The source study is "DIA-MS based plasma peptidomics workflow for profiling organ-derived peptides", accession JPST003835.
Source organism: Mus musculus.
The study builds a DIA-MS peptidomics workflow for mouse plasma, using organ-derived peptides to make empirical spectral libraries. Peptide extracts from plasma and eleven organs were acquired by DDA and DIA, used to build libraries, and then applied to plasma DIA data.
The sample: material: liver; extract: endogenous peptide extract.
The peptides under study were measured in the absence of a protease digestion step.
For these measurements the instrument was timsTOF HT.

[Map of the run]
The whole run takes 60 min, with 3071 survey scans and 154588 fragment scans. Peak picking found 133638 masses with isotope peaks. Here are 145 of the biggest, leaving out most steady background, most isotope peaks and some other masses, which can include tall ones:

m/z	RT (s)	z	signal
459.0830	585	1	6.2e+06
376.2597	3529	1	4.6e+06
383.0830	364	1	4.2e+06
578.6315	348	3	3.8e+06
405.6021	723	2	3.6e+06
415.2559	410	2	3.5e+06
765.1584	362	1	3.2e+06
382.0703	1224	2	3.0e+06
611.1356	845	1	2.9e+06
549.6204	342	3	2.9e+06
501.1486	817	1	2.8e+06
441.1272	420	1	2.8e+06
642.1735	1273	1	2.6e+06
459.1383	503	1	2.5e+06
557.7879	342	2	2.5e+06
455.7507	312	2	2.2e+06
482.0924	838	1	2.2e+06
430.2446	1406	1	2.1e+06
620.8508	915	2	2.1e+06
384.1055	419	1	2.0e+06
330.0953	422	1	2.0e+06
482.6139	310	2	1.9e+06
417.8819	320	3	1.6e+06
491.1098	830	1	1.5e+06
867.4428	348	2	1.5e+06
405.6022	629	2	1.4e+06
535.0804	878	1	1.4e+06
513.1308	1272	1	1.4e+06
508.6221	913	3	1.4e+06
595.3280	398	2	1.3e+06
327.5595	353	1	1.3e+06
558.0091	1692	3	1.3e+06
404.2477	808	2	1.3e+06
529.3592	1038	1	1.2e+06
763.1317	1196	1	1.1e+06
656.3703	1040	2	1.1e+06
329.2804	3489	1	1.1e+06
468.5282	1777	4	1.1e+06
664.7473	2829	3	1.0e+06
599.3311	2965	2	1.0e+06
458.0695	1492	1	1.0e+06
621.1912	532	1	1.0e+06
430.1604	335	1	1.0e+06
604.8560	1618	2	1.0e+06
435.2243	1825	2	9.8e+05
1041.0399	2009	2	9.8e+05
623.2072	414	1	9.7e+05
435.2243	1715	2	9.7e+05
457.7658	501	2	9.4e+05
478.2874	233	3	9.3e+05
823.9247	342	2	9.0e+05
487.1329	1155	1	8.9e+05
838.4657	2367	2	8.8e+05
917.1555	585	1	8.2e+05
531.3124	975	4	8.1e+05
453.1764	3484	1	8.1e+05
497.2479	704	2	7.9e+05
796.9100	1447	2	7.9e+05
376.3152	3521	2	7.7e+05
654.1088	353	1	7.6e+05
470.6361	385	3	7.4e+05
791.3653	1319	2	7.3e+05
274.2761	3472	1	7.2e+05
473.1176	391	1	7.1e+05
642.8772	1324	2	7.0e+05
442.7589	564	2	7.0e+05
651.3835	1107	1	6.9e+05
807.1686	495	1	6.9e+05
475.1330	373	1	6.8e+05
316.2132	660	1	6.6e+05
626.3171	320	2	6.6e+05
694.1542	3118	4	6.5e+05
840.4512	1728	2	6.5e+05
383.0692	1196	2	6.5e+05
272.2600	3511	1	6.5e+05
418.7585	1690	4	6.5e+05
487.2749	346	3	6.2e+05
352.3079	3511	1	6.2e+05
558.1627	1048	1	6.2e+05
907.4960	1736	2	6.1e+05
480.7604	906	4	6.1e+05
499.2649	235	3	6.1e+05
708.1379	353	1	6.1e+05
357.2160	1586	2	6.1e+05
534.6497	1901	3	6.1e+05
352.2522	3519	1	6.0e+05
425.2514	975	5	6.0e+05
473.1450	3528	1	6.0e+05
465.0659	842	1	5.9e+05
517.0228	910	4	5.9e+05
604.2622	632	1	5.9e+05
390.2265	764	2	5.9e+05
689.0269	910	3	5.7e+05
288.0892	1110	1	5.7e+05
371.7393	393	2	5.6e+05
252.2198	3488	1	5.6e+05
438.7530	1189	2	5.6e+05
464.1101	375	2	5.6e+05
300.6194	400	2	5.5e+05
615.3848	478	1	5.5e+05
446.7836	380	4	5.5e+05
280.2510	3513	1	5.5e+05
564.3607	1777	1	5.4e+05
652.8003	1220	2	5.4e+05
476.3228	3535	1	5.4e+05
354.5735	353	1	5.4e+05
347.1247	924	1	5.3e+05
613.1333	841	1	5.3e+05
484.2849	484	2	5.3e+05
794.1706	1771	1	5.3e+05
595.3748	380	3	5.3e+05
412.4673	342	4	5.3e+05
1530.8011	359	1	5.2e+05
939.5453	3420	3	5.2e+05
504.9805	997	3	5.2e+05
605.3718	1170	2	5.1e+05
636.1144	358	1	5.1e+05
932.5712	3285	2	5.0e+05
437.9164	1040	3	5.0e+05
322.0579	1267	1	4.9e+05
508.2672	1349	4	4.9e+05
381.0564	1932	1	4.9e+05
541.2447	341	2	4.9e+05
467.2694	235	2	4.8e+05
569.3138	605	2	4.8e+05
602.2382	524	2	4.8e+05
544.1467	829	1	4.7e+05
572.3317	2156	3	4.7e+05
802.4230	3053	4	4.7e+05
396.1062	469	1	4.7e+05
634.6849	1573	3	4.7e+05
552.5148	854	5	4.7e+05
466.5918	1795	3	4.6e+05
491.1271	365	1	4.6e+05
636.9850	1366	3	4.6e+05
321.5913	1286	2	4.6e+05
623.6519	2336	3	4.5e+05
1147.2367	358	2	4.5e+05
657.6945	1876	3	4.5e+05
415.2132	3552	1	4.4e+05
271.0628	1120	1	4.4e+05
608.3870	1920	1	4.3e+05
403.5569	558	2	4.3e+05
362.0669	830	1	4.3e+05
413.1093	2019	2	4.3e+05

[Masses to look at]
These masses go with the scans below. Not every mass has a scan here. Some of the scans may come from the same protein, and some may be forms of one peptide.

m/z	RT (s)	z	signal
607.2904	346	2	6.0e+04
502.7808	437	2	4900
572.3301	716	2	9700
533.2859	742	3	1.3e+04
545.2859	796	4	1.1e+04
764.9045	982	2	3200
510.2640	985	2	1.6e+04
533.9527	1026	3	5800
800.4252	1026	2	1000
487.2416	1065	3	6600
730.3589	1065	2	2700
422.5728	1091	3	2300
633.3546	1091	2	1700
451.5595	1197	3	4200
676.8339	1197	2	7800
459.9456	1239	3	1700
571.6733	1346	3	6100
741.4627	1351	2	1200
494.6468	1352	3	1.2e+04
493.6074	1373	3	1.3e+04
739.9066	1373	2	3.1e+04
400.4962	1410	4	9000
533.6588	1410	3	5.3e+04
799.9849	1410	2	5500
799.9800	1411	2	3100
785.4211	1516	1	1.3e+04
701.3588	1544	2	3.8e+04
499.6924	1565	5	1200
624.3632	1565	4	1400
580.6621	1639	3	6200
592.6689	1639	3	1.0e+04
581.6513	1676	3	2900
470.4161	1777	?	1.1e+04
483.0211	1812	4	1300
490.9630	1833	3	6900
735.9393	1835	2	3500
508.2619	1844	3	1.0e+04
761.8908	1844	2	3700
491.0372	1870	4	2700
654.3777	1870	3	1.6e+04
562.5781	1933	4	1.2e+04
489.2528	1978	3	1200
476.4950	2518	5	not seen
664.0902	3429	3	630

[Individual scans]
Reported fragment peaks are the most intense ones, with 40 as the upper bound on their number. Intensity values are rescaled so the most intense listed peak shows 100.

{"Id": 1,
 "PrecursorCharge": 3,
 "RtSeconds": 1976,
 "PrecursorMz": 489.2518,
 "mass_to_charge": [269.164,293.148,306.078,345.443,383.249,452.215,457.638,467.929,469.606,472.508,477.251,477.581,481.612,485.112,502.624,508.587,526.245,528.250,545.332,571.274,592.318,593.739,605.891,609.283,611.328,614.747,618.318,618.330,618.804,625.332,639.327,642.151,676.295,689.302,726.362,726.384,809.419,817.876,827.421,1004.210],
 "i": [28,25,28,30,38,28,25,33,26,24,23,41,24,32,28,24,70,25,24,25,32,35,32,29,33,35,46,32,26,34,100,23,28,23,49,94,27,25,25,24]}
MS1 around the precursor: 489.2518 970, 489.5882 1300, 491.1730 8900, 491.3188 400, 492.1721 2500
Ranking:
#1 GHPSFLTTQDIHL	probable
Source protein: Ornithine transcarbamylase, mitochondrial (Otc, P11725)
Ions assigned:
m/z 639.33: b6
m/z 726.38: y6
m/z 526.25: b5
m/z 625.33: y5
m/z 269.16: y2
m/z 809.42: y7-H2O
m/z 827.42: y7

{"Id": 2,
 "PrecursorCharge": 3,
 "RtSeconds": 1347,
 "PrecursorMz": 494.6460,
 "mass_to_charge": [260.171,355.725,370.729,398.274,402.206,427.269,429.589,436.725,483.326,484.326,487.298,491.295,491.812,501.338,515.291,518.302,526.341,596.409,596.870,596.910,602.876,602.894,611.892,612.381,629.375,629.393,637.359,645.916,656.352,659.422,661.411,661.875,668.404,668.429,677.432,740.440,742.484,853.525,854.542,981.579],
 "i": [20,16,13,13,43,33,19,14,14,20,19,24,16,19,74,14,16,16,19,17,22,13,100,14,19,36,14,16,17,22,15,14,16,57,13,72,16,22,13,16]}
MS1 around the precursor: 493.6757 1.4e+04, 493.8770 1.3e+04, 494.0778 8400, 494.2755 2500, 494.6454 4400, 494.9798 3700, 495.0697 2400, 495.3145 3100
Ranking:
#1 GSTRIPKIQKLLQ	confident
Source protein: Heat shock cognate 71 kDa protein (Hspa8, P63017) (or a close relative)
Ions assigned:
m/z 611.89: b11²⁺
m/z 515.29: b5
m/z 740.44: b7
m/z 668.43: b12²⁺
m/z 402.21: b4
m/z 629.39: y5
m/z 427.27: b8²⁺
m/z 491.30: b9²⁺
m/z 853.53: b8
m/z 602.88: b11-H2O²⁺
m/z 659.42: b12-H2O²⁺
m/z 484.33: y8²⁺
m/z 487.30: a5
m/z 501.34: y4
m/z 742.48: y6
m/z 981.58: b9
m/z 612.38: y5-NH3
m/z 483.33: y4-H2O
m/z 370.73: b7²⁺

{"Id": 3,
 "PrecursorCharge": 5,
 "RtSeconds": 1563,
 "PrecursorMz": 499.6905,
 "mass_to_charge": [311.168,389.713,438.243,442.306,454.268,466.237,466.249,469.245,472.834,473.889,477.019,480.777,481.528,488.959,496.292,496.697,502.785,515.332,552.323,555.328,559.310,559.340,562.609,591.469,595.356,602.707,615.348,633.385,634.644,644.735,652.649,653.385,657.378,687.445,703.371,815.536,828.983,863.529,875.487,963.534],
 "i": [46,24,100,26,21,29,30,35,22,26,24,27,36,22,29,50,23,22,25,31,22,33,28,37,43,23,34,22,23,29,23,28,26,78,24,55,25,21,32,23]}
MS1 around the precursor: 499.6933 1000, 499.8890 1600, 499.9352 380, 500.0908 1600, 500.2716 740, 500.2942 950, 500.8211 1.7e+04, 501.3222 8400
Ranking:
#1 [Acetyl]-SKAHPPELKKFMDKKLSLKLN	probable
Source protein: Small nuclear ribonucleoprotein G (Snrpg, P62309)
Ions assigned:
m/z 438.24: a4
m/z 687.45: y6
m/z 815.54: y7
m/z 311.17: b3-H2O
m/z 595.36: y10²⁺
m/z 466.24: b4
m/z 496.29: precursor-NH3⁵⁺
m/z 442.31: internal KLSL
m/z 488.96: y12³⁺

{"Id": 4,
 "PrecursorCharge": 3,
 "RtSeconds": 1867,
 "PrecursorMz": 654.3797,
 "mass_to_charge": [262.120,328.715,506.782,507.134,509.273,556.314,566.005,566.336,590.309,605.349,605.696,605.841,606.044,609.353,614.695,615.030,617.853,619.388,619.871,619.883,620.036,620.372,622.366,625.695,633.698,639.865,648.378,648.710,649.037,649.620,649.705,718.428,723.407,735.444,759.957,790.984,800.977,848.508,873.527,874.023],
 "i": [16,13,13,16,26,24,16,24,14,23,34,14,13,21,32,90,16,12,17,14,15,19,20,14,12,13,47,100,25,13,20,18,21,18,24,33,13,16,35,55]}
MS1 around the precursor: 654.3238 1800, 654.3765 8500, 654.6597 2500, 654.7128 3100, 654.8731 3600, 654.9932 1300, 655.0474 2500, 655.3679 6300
Ranking:
#1 SQVQLKGRDLLTLKNFT	confident
Source protein: Ornithine transcarbamylase, mitochondrial (Otc, P11725)
Ions assigned:
m/z 648.71: precursor-NH3³⁺
m/z 874.02: y15²⁺ iso1
m/z 648.38: precursor-H2O³⁺
m/z 873.53: y15²⁺
m/z 790.98: b14²⁺
m/z 509.27: y4
m/z 556.31: b5
m/z 759.96: y13²⁺
m/z 723.41: y6
m/z 622.37: y5
m/z 620.37: b11²⁺ iso1
m/z 718.43: b13-NH3²⁺
m/z 619.87: b11²⁺
m/z 506.78: b9²⁺

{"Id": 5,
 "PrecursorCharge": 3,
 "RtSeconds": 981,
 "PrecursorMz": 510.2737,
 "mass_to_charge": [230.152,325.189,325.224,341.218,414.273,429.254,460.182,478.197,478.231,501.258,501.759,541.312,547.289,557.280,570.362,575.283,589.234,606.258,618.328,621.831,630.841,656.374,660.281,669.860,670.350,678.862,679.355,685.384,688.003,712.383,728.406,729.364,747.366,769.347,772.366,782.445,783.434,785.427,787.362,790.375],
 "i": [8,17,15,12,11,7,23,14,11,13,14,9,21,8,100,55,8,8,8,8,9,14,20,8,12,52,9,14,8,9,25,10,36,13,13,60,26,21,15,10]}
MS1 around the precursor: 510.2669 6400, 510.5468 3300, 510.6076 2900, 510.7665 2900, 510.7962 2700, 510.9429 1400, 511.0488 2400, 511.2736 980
Ranking:
#1 ATPKGYEPDPNIVK	probable
Source protein: Ornithine transcarbamylase, mitochondrial (Otc, P11725)
Ions assigned:
m/z 570.36: y5
m/z 782.45: y7
m/z 575.28: internal PKGYE
m/z 678.86: y12²⁺
m/z 747.37: b7
m/z 325.19: internal PNI
m/z 685.38: y6
m/z 670.35: y12-NH3²⁺
m/z 478.23: internal KGYE
m/z 729.36: b7-H2O
m/z 557.28: y10-H2O²⁺
m/z 669.86: y12-H2O²⁺
m/z 618.33: b6
m/z 621.83: y11-NH3²⁺
Looks chimeric with: TKIAQWGTD/2 at m/z 510.26, with b2 230.15, b4 414.27, y4 478.20, b6 728.41, b7 785.43, y7 790.38

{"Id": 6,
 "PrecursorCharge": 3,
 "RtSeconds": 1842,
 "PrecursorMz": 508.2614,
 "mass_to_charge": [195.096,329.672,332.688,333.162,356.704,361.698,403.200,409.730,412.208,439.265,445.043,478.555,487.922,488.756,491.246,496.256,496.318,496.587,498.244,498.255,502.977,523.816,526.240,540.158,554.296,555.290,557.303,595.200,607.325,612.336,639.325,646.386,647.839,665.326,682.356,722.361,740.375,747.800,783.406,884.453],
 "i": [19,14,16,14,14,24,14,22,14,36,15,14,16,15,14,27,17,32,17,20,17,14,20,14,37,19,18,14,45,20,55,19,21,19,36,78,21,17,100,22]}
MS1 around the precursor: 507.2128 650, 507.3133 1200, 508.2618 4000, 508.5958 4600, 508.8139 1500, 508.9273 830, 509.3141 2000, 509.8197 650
Compared with scan 1, this peptide measures about 57.03 Da heavier. Recurring here: scan 1's b5 and b6. Moved by the same mass: that scan's y5 to 682.36 (y6 here), y6 to 783.41 (y7 here), y7 to 884.45 (y8 here).
Ranking:
#1 GHPSFLTTQDIHLG	probable
Source protein: Ornithine transcarbamylase, mitochondrial (Otc, P11725)
Ions assigned:
m/z 783.41: y7
m/z 722.36: b7-H2O
m/z 639.33: b6
m/z 607.33: y11-H2O²⁺
m/z 554.30: y5
m/z 439.27: y4
m/z 682.36: y6
m/z 884.45: y8
m/z 740.38: b7
m/z 526.24: b5
m/z 665.33: y6-NH3
m/z 333.16: y6-NH3²⁺
m/z 412.21: b8-H2O²⁺

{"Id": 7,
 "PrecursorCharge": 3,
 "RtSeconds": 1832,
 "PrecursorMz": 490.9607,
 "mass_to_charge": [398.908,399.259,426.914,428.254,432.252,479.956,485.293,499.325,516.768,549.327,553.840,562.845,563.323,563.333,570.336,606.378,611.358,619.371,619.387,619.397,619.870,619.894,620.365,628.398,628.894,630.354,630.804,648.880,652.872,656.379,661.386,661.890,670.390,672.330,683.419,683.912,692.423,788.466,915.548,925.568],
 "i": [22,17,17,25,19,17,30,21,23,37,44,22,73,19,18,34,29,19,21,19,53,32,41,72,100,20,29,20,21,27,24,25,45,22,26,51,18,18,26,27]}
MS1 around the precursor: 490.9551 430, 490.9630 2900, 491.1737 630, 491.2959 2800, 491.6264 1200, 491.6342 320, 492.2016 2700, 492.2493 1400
Ranking:
#1 SQVQLKGRDLLTL	confident
Source protein: Ornithine transcarbamylase, mitochondrial (Otc, P11725)
Ions assigned:
m/z 628.89: y11²⁺ iso1
m/z 563.32: b10²⁺
m/z 628.40: y11²⁺
m/z 619.87: b11²⁺
m/z 683.91: y12-NH3²⁺
m/z 670.39: b12²⁺
m/z 619.89: y11-H2O²⁺ iso1
m/z 485.29: precursor-NH3³⁺
m/z 611.36: b11-NH3²⁺
m/z 683.42: y12-H2O²⁺
m/z 915.55: y8
m/z 661.89: b12-H2O²⁺ iso1
m/z 661.39: b12-H2O²⁺
m/z 619.39: y11-H2O²⁺
m/z 570.34: y10-NH3²⁺
m/z 692.42: y12²⁺

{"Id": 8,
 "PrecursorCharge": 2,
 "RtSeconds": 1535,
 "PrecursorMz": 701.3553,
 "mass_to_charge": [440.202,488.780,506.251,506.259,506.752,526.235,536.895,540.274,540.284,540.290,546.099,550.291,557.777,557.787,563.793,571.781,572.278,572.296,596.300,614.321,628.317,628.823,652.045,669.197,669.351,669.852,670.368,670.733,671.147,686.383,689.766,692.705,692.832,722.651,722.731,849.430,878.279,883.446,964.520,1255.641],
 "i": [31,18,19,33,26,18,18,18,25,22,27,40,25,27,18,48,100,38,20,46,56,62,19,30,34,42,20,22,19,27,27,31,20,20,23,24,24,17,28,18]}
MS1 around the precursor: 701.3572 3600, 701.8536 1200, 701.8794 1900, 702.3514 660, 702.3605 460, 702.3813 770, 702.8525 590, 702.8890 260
Ranking:
#1 [Acetyl]-M[Oxidation]LHLRSSQMLQ	confident
Source protein: Glycine N-acyltransferase-like protein (Gm4952, Q5FW57)
Ions assigned:
m/z 628.82: b10²⁺ iso1
m/z 628.32: b10²⁺
m/z 571.78: b9²⁺
m/z 550.29: y9²⁺
m/z 506.26: b8²⁺
m/z 440.20: b3
m/z 849.43: y7
m/z 1255.64: b10
m/z 883.45: b7

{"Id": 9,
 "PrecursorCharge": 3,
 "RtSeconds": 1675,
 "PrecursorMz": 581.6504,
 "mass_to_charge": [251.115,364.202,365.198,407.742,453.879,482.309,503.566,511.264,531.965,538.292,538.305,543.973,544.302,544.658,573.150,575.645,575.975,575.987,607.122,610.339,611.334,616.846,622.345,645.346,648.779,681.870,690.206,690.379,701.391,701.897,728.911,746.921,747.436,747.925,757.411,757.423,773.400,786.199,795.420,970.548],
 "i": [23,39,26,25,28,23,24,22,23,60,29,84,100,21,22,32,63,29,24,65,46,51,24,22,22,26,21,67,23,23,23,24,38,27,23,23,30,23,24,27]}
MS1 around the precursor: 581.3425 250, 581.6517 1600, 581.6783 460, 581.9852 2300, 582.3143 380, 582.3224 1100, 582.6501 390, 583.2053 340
Ranking:
#1 [Acetyl]-AHIFVYGTLKRGQPN	probable
Source protein: Gamma-glutamylaminecyclotransferase (Ggact, Q923B0)
Ions assigned:
m/z 543.97: y14³⁺
m/z 690.38: y12²⁺
m/z 610.34: b5
m/z 575.98: precursor-NH3³⁺
m/z 616.85: y11²⁺
m/z 364.20: b3
m/z 575.65: precursor-H2O³⁺
m/z 773.40: b6
m/z 970.55: y9
m/z 681.87: y12-NH3²⁺
m/z 746.92: y13²⁺
m/z 757.42: b13²⁺
m/z 251.12: b2
m/z 511.26: b4

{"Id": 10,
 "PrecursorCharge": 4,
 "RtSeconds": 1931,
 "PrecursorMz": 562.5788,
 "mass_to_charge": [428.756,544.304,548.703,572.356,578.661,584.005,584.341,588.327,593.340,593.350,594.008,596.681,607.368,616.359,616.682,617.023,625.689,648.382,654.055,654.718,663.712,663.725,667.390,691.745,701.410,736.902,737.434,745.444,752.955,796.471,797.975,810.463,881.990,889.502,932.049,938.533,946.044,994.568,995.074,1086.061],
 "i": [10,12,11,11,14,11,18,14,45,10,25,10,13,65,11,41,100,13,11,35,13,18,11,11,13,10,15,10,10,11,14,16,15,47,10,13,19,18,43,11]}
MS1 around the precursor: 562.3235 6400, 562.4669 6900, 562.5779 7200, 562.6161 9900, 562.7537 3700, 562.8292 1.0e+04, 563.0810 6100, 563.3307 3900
Ranking:
#1 SADLKFRIKQKGEYLPLLQ	possible
Source protein: Ornithine transcarbamylase, mitochondrial (Otc, P11725), if the peptide is right
Ions assigned:
m/z 625.69: b16³⁺
m/z 889.50: b15²⁺
m/z 593.34: b15³⁺
m/z 995.07: b17²⁺ iso1
m/z 994.57: b17²⁺

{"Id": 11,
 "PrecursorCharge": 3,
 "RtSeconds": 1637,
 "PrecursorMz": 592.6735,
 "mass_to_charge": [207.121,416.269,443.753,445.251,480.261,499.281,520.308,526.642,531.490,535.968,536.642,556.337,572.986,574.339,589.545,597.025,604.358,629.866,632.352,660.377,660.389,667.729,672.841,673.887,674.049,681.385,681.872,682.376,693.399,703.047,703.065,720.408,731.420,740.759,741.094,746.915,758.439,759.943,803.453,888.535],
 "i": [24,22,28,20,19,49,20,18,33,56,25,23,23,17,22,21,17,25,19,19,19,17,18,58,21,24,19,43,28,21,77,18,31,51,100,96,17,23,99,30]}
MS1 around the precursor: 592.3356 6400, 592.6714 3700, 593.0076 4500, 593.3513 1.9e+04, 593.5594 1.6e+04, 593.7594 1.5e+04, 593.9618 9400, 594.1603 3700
Ranking:
#1 GLLELKSM[Oxidation]IEKVTGKN	probable
Source protein: Phospholipase A2 group V (Pla2g5, P97391)
Ions assigned:
m/z 803.45: y14²⁺
m/z 746.92: y13²⁺
m/z 673.89: y12-NH3²⁺
m/z 682.38: y12²⁺
m/z 888.54: y8
m/z 629.87: b11²⁺
m/z 758.44: b14²⁺

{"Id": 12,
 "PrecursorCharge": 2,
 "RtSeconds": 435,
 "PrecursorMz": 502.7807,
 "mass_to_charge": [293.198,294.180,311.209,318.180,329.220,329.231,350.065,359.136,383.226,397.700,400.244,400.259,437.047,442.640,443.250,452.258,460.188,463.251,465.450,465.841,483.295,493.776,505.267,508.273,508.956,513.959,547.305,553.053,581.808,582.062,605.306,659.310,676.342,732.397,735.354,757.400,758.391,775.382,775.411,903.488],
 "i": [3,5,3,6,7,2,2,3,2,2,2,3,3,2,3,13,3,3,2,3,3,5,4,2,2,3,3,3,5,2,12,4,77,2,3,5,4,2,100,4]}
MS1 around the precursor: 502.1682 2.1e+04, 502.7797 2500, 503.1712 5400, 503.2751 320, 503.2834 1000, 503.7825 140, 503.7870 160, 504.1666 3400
Ranking:
#1 TKVATWGNK	confident
Source protein: Glutathione S-transferase Mu 4 (Gstm4, Q8R5I6)
Ions assigned:
m/z 775.41: y7
m/z 676.34: y6
m/z 452.26: y8²⁺
m/z 605.31: y5
m/z 329.22: b3
m/z 318.18: y3
m/z 493.78: precursor-H2O²⁺
m/z 757.40: y7-H2O
m/z 758.39: y7-NH3
m/z 659.31: y6-NH3
m/z 400.26: b4
m/z 311.21: b3-H2O
m/z 443.25: y8-H2O²⁺
m/z 483.30: b5-H2O
m/z 383.23: b4-NH3

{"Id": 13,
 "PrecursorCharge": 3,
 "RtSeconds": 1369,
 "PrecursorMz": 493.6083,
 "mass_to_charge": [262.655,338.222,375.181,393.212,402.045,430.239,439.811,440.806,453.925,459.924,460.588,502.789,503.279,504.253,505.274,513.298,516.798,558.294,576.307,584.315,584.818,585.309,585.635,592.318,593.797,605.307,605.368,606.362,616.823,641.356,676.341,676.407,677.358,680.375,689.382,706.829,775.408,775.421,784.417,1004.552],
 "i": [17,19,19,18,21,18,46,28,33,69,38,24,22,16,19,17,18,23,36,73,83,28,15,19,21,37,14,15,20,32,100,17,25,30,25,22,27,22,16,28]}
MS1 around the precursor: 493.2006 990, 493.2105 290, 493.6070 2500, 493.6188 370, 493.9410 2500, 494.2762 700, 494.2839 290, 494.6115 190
Against scan 12, this peptide measures about 474.26 Da heavier. Shared peaks include scan 12's y5, y6 and y7. Shifted by that mass, divided by the ion's charge: that scan's y8²⁺ to 689.38 (y12²⁺ here).
Ranking:
#1 TPLYTKVATWGNK	confident
Source protein: Glutathione S-transferase Mu 4 (Gstm4, Q8R5I6)
Ions assigned:
m/z 676.34: y6
m/z 584.82: y10²⁺ iso1
m/z 584.32: y10²⁺
m/z 459.92: y12³⁺
m/z 605.31: y5
m/z 576.31: b5
m/z 680.38: y12-H2O²⁺
m/z 1004.55: y9
m/z 775.41: y7
m/z 689.38: y12²⁺
m/z 502.79: y9²⁺
m/z 558.29: b5-H2O
m/z 393.21: internal YTK
m/z 504.25: y4

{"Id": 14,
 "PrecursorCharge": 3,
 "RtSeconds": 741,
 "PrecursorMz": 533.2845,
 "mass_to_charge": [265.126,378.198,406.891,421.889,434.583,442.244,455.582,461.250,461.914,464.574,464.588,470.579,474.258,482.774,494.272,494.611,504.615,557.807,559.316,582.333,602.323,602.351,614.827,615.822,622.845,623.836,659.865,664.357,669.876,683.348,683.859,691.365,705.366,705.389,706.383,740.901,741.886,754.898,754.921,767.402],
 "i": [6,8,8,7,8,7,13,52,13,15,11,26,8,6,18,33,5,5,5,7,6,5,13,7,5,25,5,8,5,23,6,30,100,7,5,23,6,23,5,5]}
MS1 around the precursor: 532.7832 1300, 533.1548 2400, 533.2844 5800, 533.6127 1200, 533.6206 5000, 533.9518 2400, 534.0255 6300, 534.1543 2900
Ranking:
#1 RTPEDRKVYTYVA	confident
Source protein: Cullin-3 (Cul3, Q9JLV5)
Ions assigned:
m/z 705.37: b11²⁺
m/z 623.84: b10²⁺
m/z 754.90: b12²⁺
m/z 614.83: b10-H2O²⁺
m/z 378.20: b6²⁺
m/z 442.24: b7²⁺
m/z 482.77: b8-H2O²⁺
m/z 557.81: y9²⁺

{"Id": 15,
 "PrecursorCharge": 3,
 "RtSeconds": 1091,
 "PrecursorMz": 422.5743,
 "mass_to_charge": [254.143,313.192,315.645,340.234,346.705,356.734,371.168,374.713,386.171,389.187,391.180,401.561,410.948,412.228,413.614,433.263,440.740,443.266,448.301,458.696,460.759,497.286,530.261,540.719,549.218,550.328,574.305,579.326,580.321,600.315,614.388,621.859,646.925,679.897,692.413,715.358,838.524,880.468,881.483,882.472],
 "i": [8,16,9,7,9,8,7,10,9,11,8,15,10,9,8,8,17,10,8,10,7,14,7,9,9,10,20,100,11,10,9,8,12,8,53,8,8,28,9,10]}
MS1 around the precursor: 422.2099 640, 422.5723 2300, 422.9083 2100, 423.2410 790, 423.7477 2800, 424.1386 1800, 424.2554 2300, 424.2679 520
Ranking:
#1 GKSLGMIFEKR	confident
Source protein: Ornithine transcarbamylase, mitochondrial (Otc, P11725)
Ions assigned:
m/z 579.33: y4
m/z 692.41: y5
m/z 880.47: y7
m/z 574.31: b6
m/z 440.74: y7²⁺
m/z 497.29: y8²⁺
m/z 389.19: internal SLGM
m/z 443.27: b5
m/z 412.23: y6²⁺
m/z 346.71: y5²⁺

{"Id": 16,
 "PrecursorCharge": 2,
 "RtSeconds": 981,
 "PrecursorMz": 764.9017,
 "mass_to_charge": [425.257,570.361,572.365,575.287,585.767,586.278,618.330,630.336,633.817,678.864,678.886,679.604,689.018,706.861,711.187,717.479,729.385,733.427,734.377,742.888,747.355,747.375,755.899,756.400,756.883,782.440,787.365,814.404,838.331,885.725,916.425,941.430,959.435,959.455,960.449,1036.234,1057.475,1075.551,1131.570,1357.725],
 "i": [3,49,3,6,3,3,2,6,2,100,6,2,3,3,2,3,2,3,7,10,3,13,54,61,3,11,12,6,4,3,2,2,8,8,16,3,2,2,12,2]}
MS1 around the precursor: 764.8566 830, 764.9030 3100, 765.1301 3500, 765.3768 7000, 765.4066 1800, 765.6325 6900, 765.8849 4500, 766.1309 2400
The same neutral mass as scan 5, at another charge and at about the same time. The peaks in common include that scan's b6, b7, y5, y7 and y12²⁺.
Ranking:
#1 ATPKGYEPDPNIVK	confident
Source protein: Ornithine transcarbamylase, mitochondrial (Otc, P11725)
Ions assigned:
m/z 678.86: y12²⁺
m/z 756.40: precursor-NH3²⁺
m/z 755.90: precursor-H2O²⁺
m/z 570.36: y5
m/z 747.38: b7
m/z 1131.57: y10
m/z 782.44: y7
m/z 959.46: b9
m/z 630.34: y11²⁺
m/z 575.29: internal PKGYE
m/z 729.39: y13²⁺
m/z 618.33: b6
m/z 941.43: b9-H2O

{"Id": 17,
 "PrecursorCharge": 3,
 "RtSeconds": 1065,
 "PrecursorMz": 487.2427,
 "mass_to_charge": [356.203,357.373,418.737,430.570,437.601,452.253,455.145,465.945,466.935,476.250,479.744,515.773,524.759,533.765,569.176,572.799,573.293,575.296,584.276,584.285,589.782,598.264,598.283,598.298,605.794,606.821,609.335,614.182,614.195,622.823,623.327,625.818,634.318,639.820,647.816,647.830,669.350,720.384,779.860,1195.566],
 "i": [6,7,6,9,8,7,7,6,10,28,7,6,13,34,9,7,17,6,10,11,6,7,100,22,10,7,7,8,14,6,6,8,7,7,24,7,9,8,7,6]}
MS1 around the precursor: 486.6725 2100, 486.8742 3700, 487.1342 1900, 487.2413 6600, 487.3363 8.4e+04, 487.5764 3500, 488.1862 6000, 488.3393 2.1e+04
Ranking:
#1 PRKPEEVDDEVF	probable
Source protein: Ornithine transcarbamylase, mitochondrial (Otc, P11725)
Ions assigned:
m/z 598.28: b10²⁺
m/z 533.77: b9²⁺
m/z 476.25: b8²⁺
m/z 647.82: b11²⁺
m/z 524.76: b9-H2O²⁺
m/z 1195.57: b10
m/z 418.74: b7²⁺

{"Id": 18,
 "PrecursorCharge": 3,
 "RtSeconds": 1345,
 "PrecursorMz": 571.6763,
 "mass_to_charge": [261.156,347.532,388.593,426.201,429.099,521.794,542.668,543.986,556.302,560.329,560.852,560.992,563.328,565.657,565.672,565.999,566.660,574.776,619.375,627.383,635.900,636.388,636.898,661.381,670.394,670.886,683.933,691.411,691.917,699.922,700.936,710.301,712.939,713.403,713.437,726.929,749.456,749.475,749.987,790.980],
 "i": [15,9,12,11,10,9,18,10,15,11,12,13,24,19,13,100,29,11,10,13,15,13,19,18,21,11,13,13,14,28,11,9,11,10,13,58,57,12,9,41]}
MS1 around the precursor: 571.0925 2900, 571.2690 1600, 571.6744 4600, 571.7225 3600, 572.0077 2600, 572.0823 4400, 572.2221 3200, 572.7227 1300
Compared with scan 7, the neutral mass is about 242.15 Da heavier. Recurring here: scan 7's b10²⁺ and b12²⁺. Moved by the same mass, divided by the ion's charge: that scan's y11²⁺ to 749.46 (y13²⁺ here).
Ranking:
#1 SQVQLKGRDLLTLKN	confident
Source protein: Ornithine transcarbamylase, mitochondrial (Otc, P11725)
Ions assigned:
m/z 566.00: precursor-NH3³⁺
m/z 726.93: b13²⁺
m/z 749.46: y13²⁺
m/z 790.98: b14²⁺
m/z 699.92: y12²⁺
m/z 563.33: b10²⁺
m/z 670.39: b12²⁺
m/z 661.38: b12-H2O²⁺
m/z 261.16: y2
m/z 556.30: b5
m/z 635.90: y11²⁺
m/z 691.92: y12-NH3²⁺ iso1
m/z 565.67: precursor-H2O³⁺
m/z 691.41: y12-NH3²⁺
m/z 627.38: y11-NH3²⁺
m/z 426.20: b4-NH3

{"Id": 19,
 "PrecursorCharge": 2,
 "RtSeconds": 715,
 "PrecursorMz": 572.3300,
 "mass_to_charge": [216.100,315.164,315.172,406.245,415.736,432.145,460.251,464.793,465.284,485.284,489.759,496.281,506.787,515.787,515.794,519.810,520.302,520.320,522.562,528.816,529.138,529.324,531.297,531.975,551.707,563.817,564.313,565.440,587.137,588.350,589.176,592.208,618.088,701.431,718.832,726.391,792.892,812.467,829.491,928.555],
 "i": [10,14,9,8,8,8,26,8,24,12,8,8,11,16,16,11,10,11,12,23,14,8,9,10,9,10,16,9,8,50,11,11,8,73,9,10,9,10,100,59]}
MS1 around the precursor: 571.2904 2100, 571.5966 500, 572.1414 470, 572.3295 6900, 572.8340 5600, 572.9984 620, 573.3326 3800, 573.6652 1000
Ranking:
#1 SQVQLKGRDL	confident
Source protein: Ornithine transcarbamylase, mitochondrial (Otc, P11725)
Ions assigned:
m/z 829.49: y7
m/z 701.43: y6
m/z 928.56: y8
m/z 588.35: y5
m/z 460.25: y4
m/z 528.82: y9²⁺
m/z 315.16: b3
m/z 506.79: b9²⁺
m/z 519.81: y9-H2O²⁺
m/z 812.47: y7-NH3
m/z 216.10: b2
m/z 563.82: precursor-NH3²⁺
m/z 520.30: y9-NH3²⁺
m/z 406.25: y7-H2O²⁺

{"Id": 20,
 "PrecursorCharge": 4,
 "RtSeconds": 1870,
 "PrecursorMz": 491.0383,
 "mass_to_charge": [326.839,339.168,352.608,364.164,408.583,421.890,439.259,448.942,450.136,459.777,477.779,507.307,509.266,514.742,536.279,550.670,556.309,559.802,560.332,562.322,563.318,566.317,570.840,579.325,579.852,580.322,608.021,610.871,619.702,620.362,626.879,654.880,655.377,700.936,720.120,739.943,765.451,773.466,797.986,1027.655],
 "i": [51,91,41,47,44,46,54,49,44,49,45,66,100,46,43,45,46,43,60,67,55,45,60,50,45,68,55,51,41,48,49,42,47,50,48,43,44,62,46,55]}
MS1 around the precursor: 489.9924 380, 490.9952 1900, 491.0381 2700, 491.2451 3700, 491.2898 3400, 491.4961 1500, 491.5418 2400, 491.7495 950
Relative to scan 18, this peptide measures about 248.12 Da heavier. The peaks in common include scan 18's b5 and b10²⁺. Moved by the same mass: scan 18's y2 to 509.27 (y4 here).
Ranking:
#1 SQVQLKGRDLLTLKNFT	possible
Source protein: Ornithine transcarbamylase, mitochondrial (Otc, P11725), if the peptide is right
Ions assigned:
m/z 509.27: y4
m/z 563.32: b10²⁺
m/z 610.87: b11-H2O²⁺
m/z 556.31: b5

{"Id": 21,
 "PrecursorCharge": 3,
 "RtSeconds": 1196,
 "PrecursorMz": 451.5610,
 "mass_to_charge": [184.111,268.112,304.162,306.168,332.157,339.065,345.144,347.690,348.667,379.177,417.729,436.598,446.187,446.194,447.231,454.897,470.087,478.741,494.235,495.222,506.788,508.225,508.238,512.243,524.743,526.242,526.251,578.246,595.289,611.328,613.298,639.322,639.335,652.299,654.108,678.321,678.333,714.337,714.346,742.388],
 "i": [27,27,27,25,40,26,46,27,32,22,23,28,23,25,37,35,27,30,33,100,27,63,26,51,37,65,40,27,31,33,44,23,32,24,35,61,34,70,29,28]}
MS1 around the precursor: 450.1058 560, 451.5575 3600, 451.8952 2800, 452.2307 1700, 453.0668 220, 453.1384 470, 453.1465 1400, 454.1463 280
Compared with scan 1, this peptide measures about 113.07 Da lighter. Recurring here: that scan's b5 and b6. Shifted by that mass: scan 1's y6 to 613.30 (y5 here), y7 to 714.35 (y6 here).
Ranking:
#1 GHPSFLTTQDIH	probable
Source protein: Ornithine transcarbamylase, mitochondrial (Otc, P11725)
Ions assigned:
m/z 495.22: y4-NH3
m/z 526.24: b5
m/z 508.23: b5-H2O
m/z 512.24: y4
m/z 345.14: internal TQD
m/z 613.30: y5
m/z 611.33: a6
m/z 494.24: y4-H2O
m/z 348.67: y6-H2O²⁺
m/z 595.29: y5-H2O
m/z 478.74: y8-H2O²⁺
m/z 714.35: y6
m/z 446.19: internal TTQD
m/z 639.32: b6
m/z 379.18: b4

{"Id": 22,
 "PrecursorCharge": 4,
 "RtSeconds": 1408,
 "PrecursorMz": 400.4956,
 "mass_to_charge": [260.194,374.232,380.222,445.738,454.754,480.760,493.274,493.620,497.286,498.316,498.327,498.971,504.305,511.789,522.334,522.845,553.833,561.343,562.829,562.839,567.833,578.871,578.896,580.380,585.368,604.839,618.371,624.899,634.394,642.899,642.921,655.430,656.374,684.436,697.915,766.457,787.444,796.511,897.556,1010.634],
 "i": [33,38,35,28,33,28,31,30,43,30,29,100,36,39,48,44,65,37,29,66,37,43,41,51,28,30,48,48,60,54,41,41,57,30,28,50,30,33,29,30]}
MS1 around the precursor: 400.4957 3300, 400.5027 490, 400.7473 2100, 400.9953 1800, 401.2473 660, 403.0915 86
Ranking:
#1 SQVQLKGRDLLTLK	probable
Source protein: Ornithine transcarbamylase, mitochondrial (Otc, P11725)
Ions assigned:
m/z 634.39: y11-NH3²⁺
m/z 642.90: y11²⁺
m/z 522.33: y9²⁺
m/z 578.87: y10²⁺
m/z 260.19: y2
m/z 684.44: y6-H2O
m/z 897.56: y8-H2O

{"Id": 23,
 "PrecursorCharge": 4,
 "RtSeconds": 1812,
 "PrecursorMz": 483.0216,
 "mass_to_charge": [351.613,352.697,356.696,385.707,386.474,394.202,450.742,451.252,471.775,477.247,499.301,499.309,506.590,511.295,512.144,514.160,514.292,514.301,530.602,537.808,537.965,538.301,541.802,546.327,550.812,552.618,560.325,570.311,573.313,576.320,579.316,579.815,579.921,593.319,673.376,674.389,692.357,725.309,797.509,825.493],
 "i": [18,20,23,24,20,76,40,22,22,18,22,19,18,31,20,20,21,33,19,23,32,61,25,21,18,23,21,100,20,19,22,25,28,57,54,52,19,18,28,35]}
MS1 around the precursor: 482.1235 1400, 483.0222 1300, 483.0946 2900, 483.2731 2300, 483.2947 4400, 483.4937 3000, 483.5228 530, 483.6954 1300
Ranking:
#1 RHLADHGLLSGVQRAIW	confident
Source protein: Small ribosomal subunit protein uS14m (Mrps14, Q9CR88)
Ions assigned:
m/z 570.31: b11-H2O²⁺
m/z 394.20: b7²⁺
m/z 538.30: b15³⁺ iso1
m/z 593.32: b5
m/z 673.38: y5
m/z 450.74: b8²⁺
m/z 537.97: b15³⁺
m/z 541.80: b10-H2O²⁺
m/z 579.82: b11²⁺ iso1
m/z 579.32: b11²⁺
m/z 514.29: b14³⁺
m/z 550.81: b10²⁺

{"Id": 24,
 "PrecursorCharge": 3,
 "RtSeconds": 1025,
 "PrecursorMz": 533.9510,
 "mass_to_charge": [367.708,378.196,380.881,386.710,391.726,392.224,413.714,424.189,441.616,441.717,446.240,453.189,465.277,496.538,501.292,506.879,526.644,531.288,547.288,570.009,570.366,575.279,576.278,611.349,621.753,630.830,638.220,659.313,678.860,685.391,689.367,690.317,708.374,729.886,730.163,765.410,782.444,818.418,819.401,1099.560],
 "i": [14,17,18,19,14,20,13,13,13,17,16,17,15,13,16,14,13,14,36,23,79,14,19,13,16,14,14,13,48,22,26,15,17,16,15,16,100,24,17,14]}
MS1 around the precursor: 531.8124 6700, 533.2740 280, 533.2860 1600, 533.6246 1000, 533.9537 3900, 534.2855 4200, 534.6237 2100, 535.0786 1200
Relative to scan 5, the neutral mass is about 71.03 Da heavier. Shared peaks include scan 5's y5, y6, y7 and y12²⁺. Moved by the same mass: scan 5's b6 to 689.37 (b7 here), b7 to 818.42 (b8 here).
Ranking:
#1 AATPKGYEPDPNIVK	probable
Source protein: Ornithine transcarbamylase, mitochondrial (Otc, P11725)
Ions assigned:
m/z 782.44: y7
m/z 570.37: y5
m/z 678.86: y12²⁺
m/z 689.37: b7
m/z 818.42: b8
m/z 685.39: y6
m/z 446.24: internal PKGY
m/z 765.41: y7-NH3
m/z 391.73: y7²⁺

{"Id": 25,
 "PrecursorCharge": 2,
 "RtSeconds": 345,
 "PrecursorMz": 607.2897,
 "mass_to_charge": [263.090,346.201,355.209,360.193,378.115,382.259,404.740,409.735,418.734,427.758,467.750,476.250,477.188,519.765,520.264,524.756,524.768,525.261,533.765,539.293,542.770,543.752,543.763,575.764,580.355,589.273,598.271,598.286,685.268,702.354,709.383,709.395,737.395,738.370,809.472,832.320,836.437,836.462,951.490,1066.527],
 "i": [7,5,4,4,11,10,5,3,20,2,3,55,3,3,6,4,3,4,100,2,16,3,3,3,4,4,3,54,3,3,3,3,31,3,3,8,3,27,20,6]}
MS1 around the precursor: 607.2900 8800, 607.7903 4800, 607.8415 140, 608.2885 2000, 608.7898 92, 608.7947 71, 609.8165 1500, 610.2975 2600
Compared with scan 17, this peptide measures about 246.14 Da lighter. The peaks in common include that scan's b7²⁺, b8²⁺ and b9²⁺.
Ranking:
#1 PRKPEEVDDE	confident
Source protein: Ornithine transcarbamylase, mitochondrial (Otc, P11725)
Ions assigned:
m/z 533.77: b9²⁺
m/z 476.25: b8²⁺
m/z 598.29: precursor-H2O²⁺
m/z 737.40: b6
m/z 836.46: b7
m/z 418.73: b7²⁺
m/z 951.49: b8
m/z 378.12: y3
m/z 382.26: b3
m/z 832.32: y7
m/z 263.09: y2
m/z 1066.53: b9
m/z 525.26: b9-H2O²⁺ iso1
m/z 360.19: b6-H2O²⁺
m/z 524.76: b9-H2O²⁺
m/z 409.74: b7-H2O²⁺
m/z 477.19: y4
m/z 685.27: internal PEEVDD

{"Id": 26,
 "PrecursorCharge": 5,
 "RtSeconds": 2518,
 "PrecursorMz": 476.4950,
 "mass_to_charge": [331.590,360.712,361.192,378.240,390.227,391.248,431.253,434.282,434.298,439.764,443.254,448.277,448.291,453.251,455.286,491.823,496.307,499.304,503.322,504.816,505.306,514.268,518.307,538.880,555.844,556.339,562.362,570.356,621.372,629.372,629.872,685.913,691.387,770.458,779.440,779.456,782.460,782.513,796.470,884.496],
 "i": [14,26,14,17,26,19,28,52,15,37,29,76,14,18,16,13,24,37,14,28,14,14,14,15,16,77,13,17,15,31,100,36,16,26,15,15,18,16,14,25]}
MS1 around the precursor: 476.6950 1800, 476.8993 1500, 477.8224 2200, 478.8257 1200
Ranking:
#1 RAKVNVNLLIFLLNKKFYGK	probable
Source protein: Ras GTPase-activating-like protein IQGAP1 (Iqgap1, Q9JKF1)
Ions assigned:
m/z 448.28: b8²⁺
m/z 499.30: y8²⁺
m/z 439.76: b8-NH3²⁺
m/z 685.91: y11²⁺
m/z 629.37: y10²⁺
m/z 504.82: b9²⁺
m/z 770.46: y6
m/z 884.50: y7
m/z 496.31: b9-NH3²⁺
m/z 782.46: b7
m/z 555.84: y9²⁺
m/z 518.31: internal NKKF
m/z 514.27: y4

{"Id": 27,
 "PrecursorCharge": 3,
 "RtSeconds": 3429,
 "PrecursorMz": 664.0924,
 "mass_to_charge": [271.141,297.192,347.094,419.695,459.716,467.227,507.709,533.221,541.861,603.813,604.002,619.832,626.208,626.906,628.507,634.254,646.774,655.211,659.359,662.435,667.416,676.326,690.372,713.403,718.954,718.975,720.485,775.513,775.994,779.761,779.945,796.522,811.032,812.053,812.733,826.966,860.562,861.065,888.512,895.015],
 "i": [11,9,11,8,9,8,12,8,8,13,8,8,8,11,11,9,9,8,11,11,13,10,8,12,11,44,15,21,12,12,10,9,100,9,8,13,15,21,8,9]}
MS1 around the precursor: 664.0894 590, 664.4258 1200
Ranking:
#1 GAAAVAILAVAVGVALALRRK	probable
Source protein: Bcl-2-like protein 13 (Bcl2l13, P59017)
Ions assigned:
m/z 811.03: y16²⁺
m/z 718.98: y14²⁺
m/z 775.51: y15²⁺
m/z 861.07: y17²⁺ iso1
m/z 860.56: y17²⁺
m/z 667.42: b8
m/z 626.91: y12²⁺
m/z 271.14: b4
m/z 662.44: y13²⁺
m/z 541.86: y10²⁺

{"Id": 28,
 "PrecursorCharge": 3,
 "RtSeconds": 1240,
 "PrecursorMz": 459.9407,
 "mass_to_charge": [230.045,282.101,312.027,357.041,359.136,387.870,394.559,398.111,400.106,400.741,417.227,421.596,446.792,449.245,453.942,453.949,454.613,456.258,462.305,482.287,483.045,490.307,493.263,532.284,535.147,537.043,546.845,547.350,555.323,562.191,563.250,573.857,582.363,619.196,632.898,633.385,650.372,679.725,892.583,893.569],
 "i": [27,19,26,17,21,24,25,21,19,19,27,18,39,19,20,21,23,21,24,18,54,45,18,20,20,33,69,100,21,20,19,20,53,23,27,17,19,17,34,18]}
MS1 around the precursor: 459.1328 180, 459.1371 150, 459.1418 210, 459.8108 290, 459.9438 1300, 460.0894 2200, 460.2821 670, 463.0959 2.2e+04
Ranking:
#1 [Acetyl]-ATALSPPRGPKLK	probable
Source protein: Signal-transducing adaptor protein 2 (Stap2, Q8R0L1)
Ions assigned:
m/z 546.85: y10²⁺
m/z 582.36: y11²⁺
m/z 490.31: y9²⁺
m/z 446.79: y8²⁺
m/z 892.58: y8
m/z 632.90: y12²⁺
m/z 453.94: precursor-H2O³⁺
m/z 573.86: y11-NH3²⁺
m/z 633.39: internal PPRGPK

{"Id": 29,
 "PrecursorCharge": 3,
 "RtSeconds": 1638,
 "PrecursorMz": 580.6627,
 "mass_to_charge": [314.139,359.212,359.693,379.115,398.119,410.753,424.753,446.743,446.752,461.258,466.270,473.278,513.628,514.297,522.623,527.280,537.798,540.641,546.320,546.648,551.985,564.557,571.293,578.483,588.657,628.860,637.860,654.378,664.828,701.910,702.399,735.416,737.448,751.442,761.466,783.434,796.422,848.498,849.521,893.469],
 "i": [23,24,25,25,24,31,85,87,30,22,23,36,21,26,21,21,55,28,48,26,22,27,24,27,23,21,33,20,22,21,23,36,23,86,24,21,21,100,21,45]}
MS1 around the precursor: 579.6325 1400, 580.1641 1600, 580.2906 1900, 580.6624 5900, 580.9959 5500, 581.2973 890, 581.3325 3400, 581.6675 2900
Ranking:
#1 SSLRKYLPESLKVYG	confident
Source protein: Glycine N-acyltransferase-like protein (Gm4952, Q5FW57)
Ions assigned:
m/z 848.50: b7
m/z 446.74: y8²⁺
m/z 751.44: b13²⁺
m/z 424.75: b7²⁺
m/z 537.80: b9²⁺
m/z 735.42: b6
m/z 473.28: b8²⁺
m/z 637.86: b11²⁺
m/z 359.69: b6-NH3²⁺
m/z 466.27: y4
m/z 701.91: b12²⁺
m/z 628.86: b11-H2O²⁺
m/z 654.38: internal PESLKV

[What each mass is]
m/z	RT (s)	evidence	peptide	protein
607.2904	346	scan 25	PRKPEEVDDE	Otc
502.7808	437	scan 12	TKVATWGNK	Gstm4
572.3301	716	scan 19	SQVQLKGRDL	Otc
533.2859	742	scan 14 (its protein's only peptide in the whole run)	RTPEDRKVYTYVA	Cul3 (rests on one peptide)
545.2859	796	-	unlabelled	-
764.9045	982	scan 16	ATPKGYEPDPNIVK	Otc
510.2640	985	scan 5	ATPKGYEPDPNIVK	Otc
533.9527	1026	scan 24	AATPKGYEPDPNIVK	Otc
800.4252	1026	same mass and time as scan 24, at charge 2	AATPKGYEPDPNIVK	Otc
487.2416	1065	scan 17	PRKPEEVDDEVF	Otc
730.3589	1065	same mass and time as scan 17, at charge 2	PRKPEEVDDEVF	Otc
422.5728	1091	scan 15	GKSLGMIFEKR	Otc
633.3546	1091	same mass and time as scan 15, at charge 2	GKSLGMIFEKR	Otc
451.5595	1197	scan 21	GHPSFLTTQDIH	Otc
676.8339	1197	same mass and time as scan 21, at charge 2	GHPSFLTTQDIH	Otc
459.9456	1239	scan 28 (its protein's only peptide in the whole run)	[Acetyl]-ATALSPPRGPKLK	Stap2 (rests on one peptide)
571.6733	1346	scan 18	SQVQLKGRDLLTLKN	Otc
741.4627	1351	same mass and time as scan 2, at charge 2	GSTRIPKIQKLLQ	Hspa8 (or a close relative)
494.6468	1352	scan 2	GSTRIPKIQKLLQ	Hspa8 (or a close relative)
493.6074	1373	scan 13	TPLYTKVATWGNK	Gstm4
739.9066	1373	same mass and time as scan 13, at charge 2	TPLYTKVATWGNK	Gstm4
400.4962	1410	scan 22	SQVQLKGRDLLTLK	Otc
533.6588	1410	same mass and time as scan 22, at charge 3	SQVQLKGRDLLTLK	Otc
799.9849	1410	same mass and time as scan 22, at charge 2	SQVQLKGRDLLTLK	Otc
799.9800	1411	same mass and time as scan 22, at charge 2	SQVQLKGRDLLTLK	Otc
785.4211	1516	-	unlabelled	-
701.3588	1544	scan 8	[Acetyl]-M[Oxidation]LHLRSSQMLQ	Gm4952
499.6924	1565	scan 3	[Acetyl]-SKAHPPELKKFMDKKLSLKLN	Snrpg
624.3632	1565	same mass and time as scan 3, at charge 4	[Acetyl]-SKAHPPELKKFMDKKLSLKLN	Snrpg
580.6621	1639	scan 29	SSLRKYLPESLKVYG	Gm4952
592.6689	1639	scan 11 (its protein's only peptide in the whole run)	GLLELKSM[Oxidation]IEKVTGKN	Pla2g5 (rests on one peptide)
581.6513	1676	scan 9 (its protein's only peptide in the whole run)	[Acetyl]-AHIFVYGTLKRGQPN	Ggact (rests on one peptide)
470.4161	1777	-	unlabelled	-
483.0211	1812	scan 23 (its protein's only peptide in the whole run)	RHLADHGLLSGVQRAIW	Mrps14 (rests on one peptide)
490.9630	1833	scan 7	SQVQLKGRDLLTL	Otc
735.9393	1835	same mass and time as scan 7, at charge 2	SQVQLKGRDLLTL	Otc
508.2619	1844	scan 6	GHPSFLTTQDIHLG	Otc
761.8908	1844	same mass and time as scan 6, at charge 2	GHPSFLTTQDIHLG	Otc
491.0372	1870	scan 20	SQVQLKGRDLLTLKNFT (uncertain)	Otc, if the peptide is right
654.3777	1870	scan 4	SQVQLKGRDLLTLKNFT	Otc
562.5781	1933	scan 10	SADLKFRIKQKGEYLPLLQ (only a guess)	Otc, if the peptide is right
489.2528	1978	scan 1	GHPSFLTTQDIHL	Otc
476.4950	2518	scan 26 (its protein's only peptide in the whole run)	RAKVNVNLLIFLLNKKFYGK	Iqgap1 (rests on one peptide)
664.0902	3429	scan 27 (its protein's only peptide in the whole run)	GAAAVAILAVAVGVALALRRK	Bcl2l13 (rests on one peptide)

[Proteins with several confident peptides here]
- Scans 1, 4, 5, 6, 7, 15, 16, 17, 18, 19, 21, 22, 24 and 25: 13 peptides of Ornithine transcarbamylase, mitochondrial (Otc, P11725). These scans cover residues 33-49, 79-89, 106-119, 217-231 and 305-316 of its 354 residues. Scans 10 and 20 may belong here too.
- Scans 8 and 29: 2 peptides of Glycine N-acyltransferase-like protein (Gm4952, Q5FW57). These scans cover residues 1-11 and 15-29 of its 296 residues.
- Scans 12 and 13: 2 peptides of Glutathione S-transferase Mu 4 (Gstm4, Q8R5I6). These scans cover residues 206-218 of its 218 residues.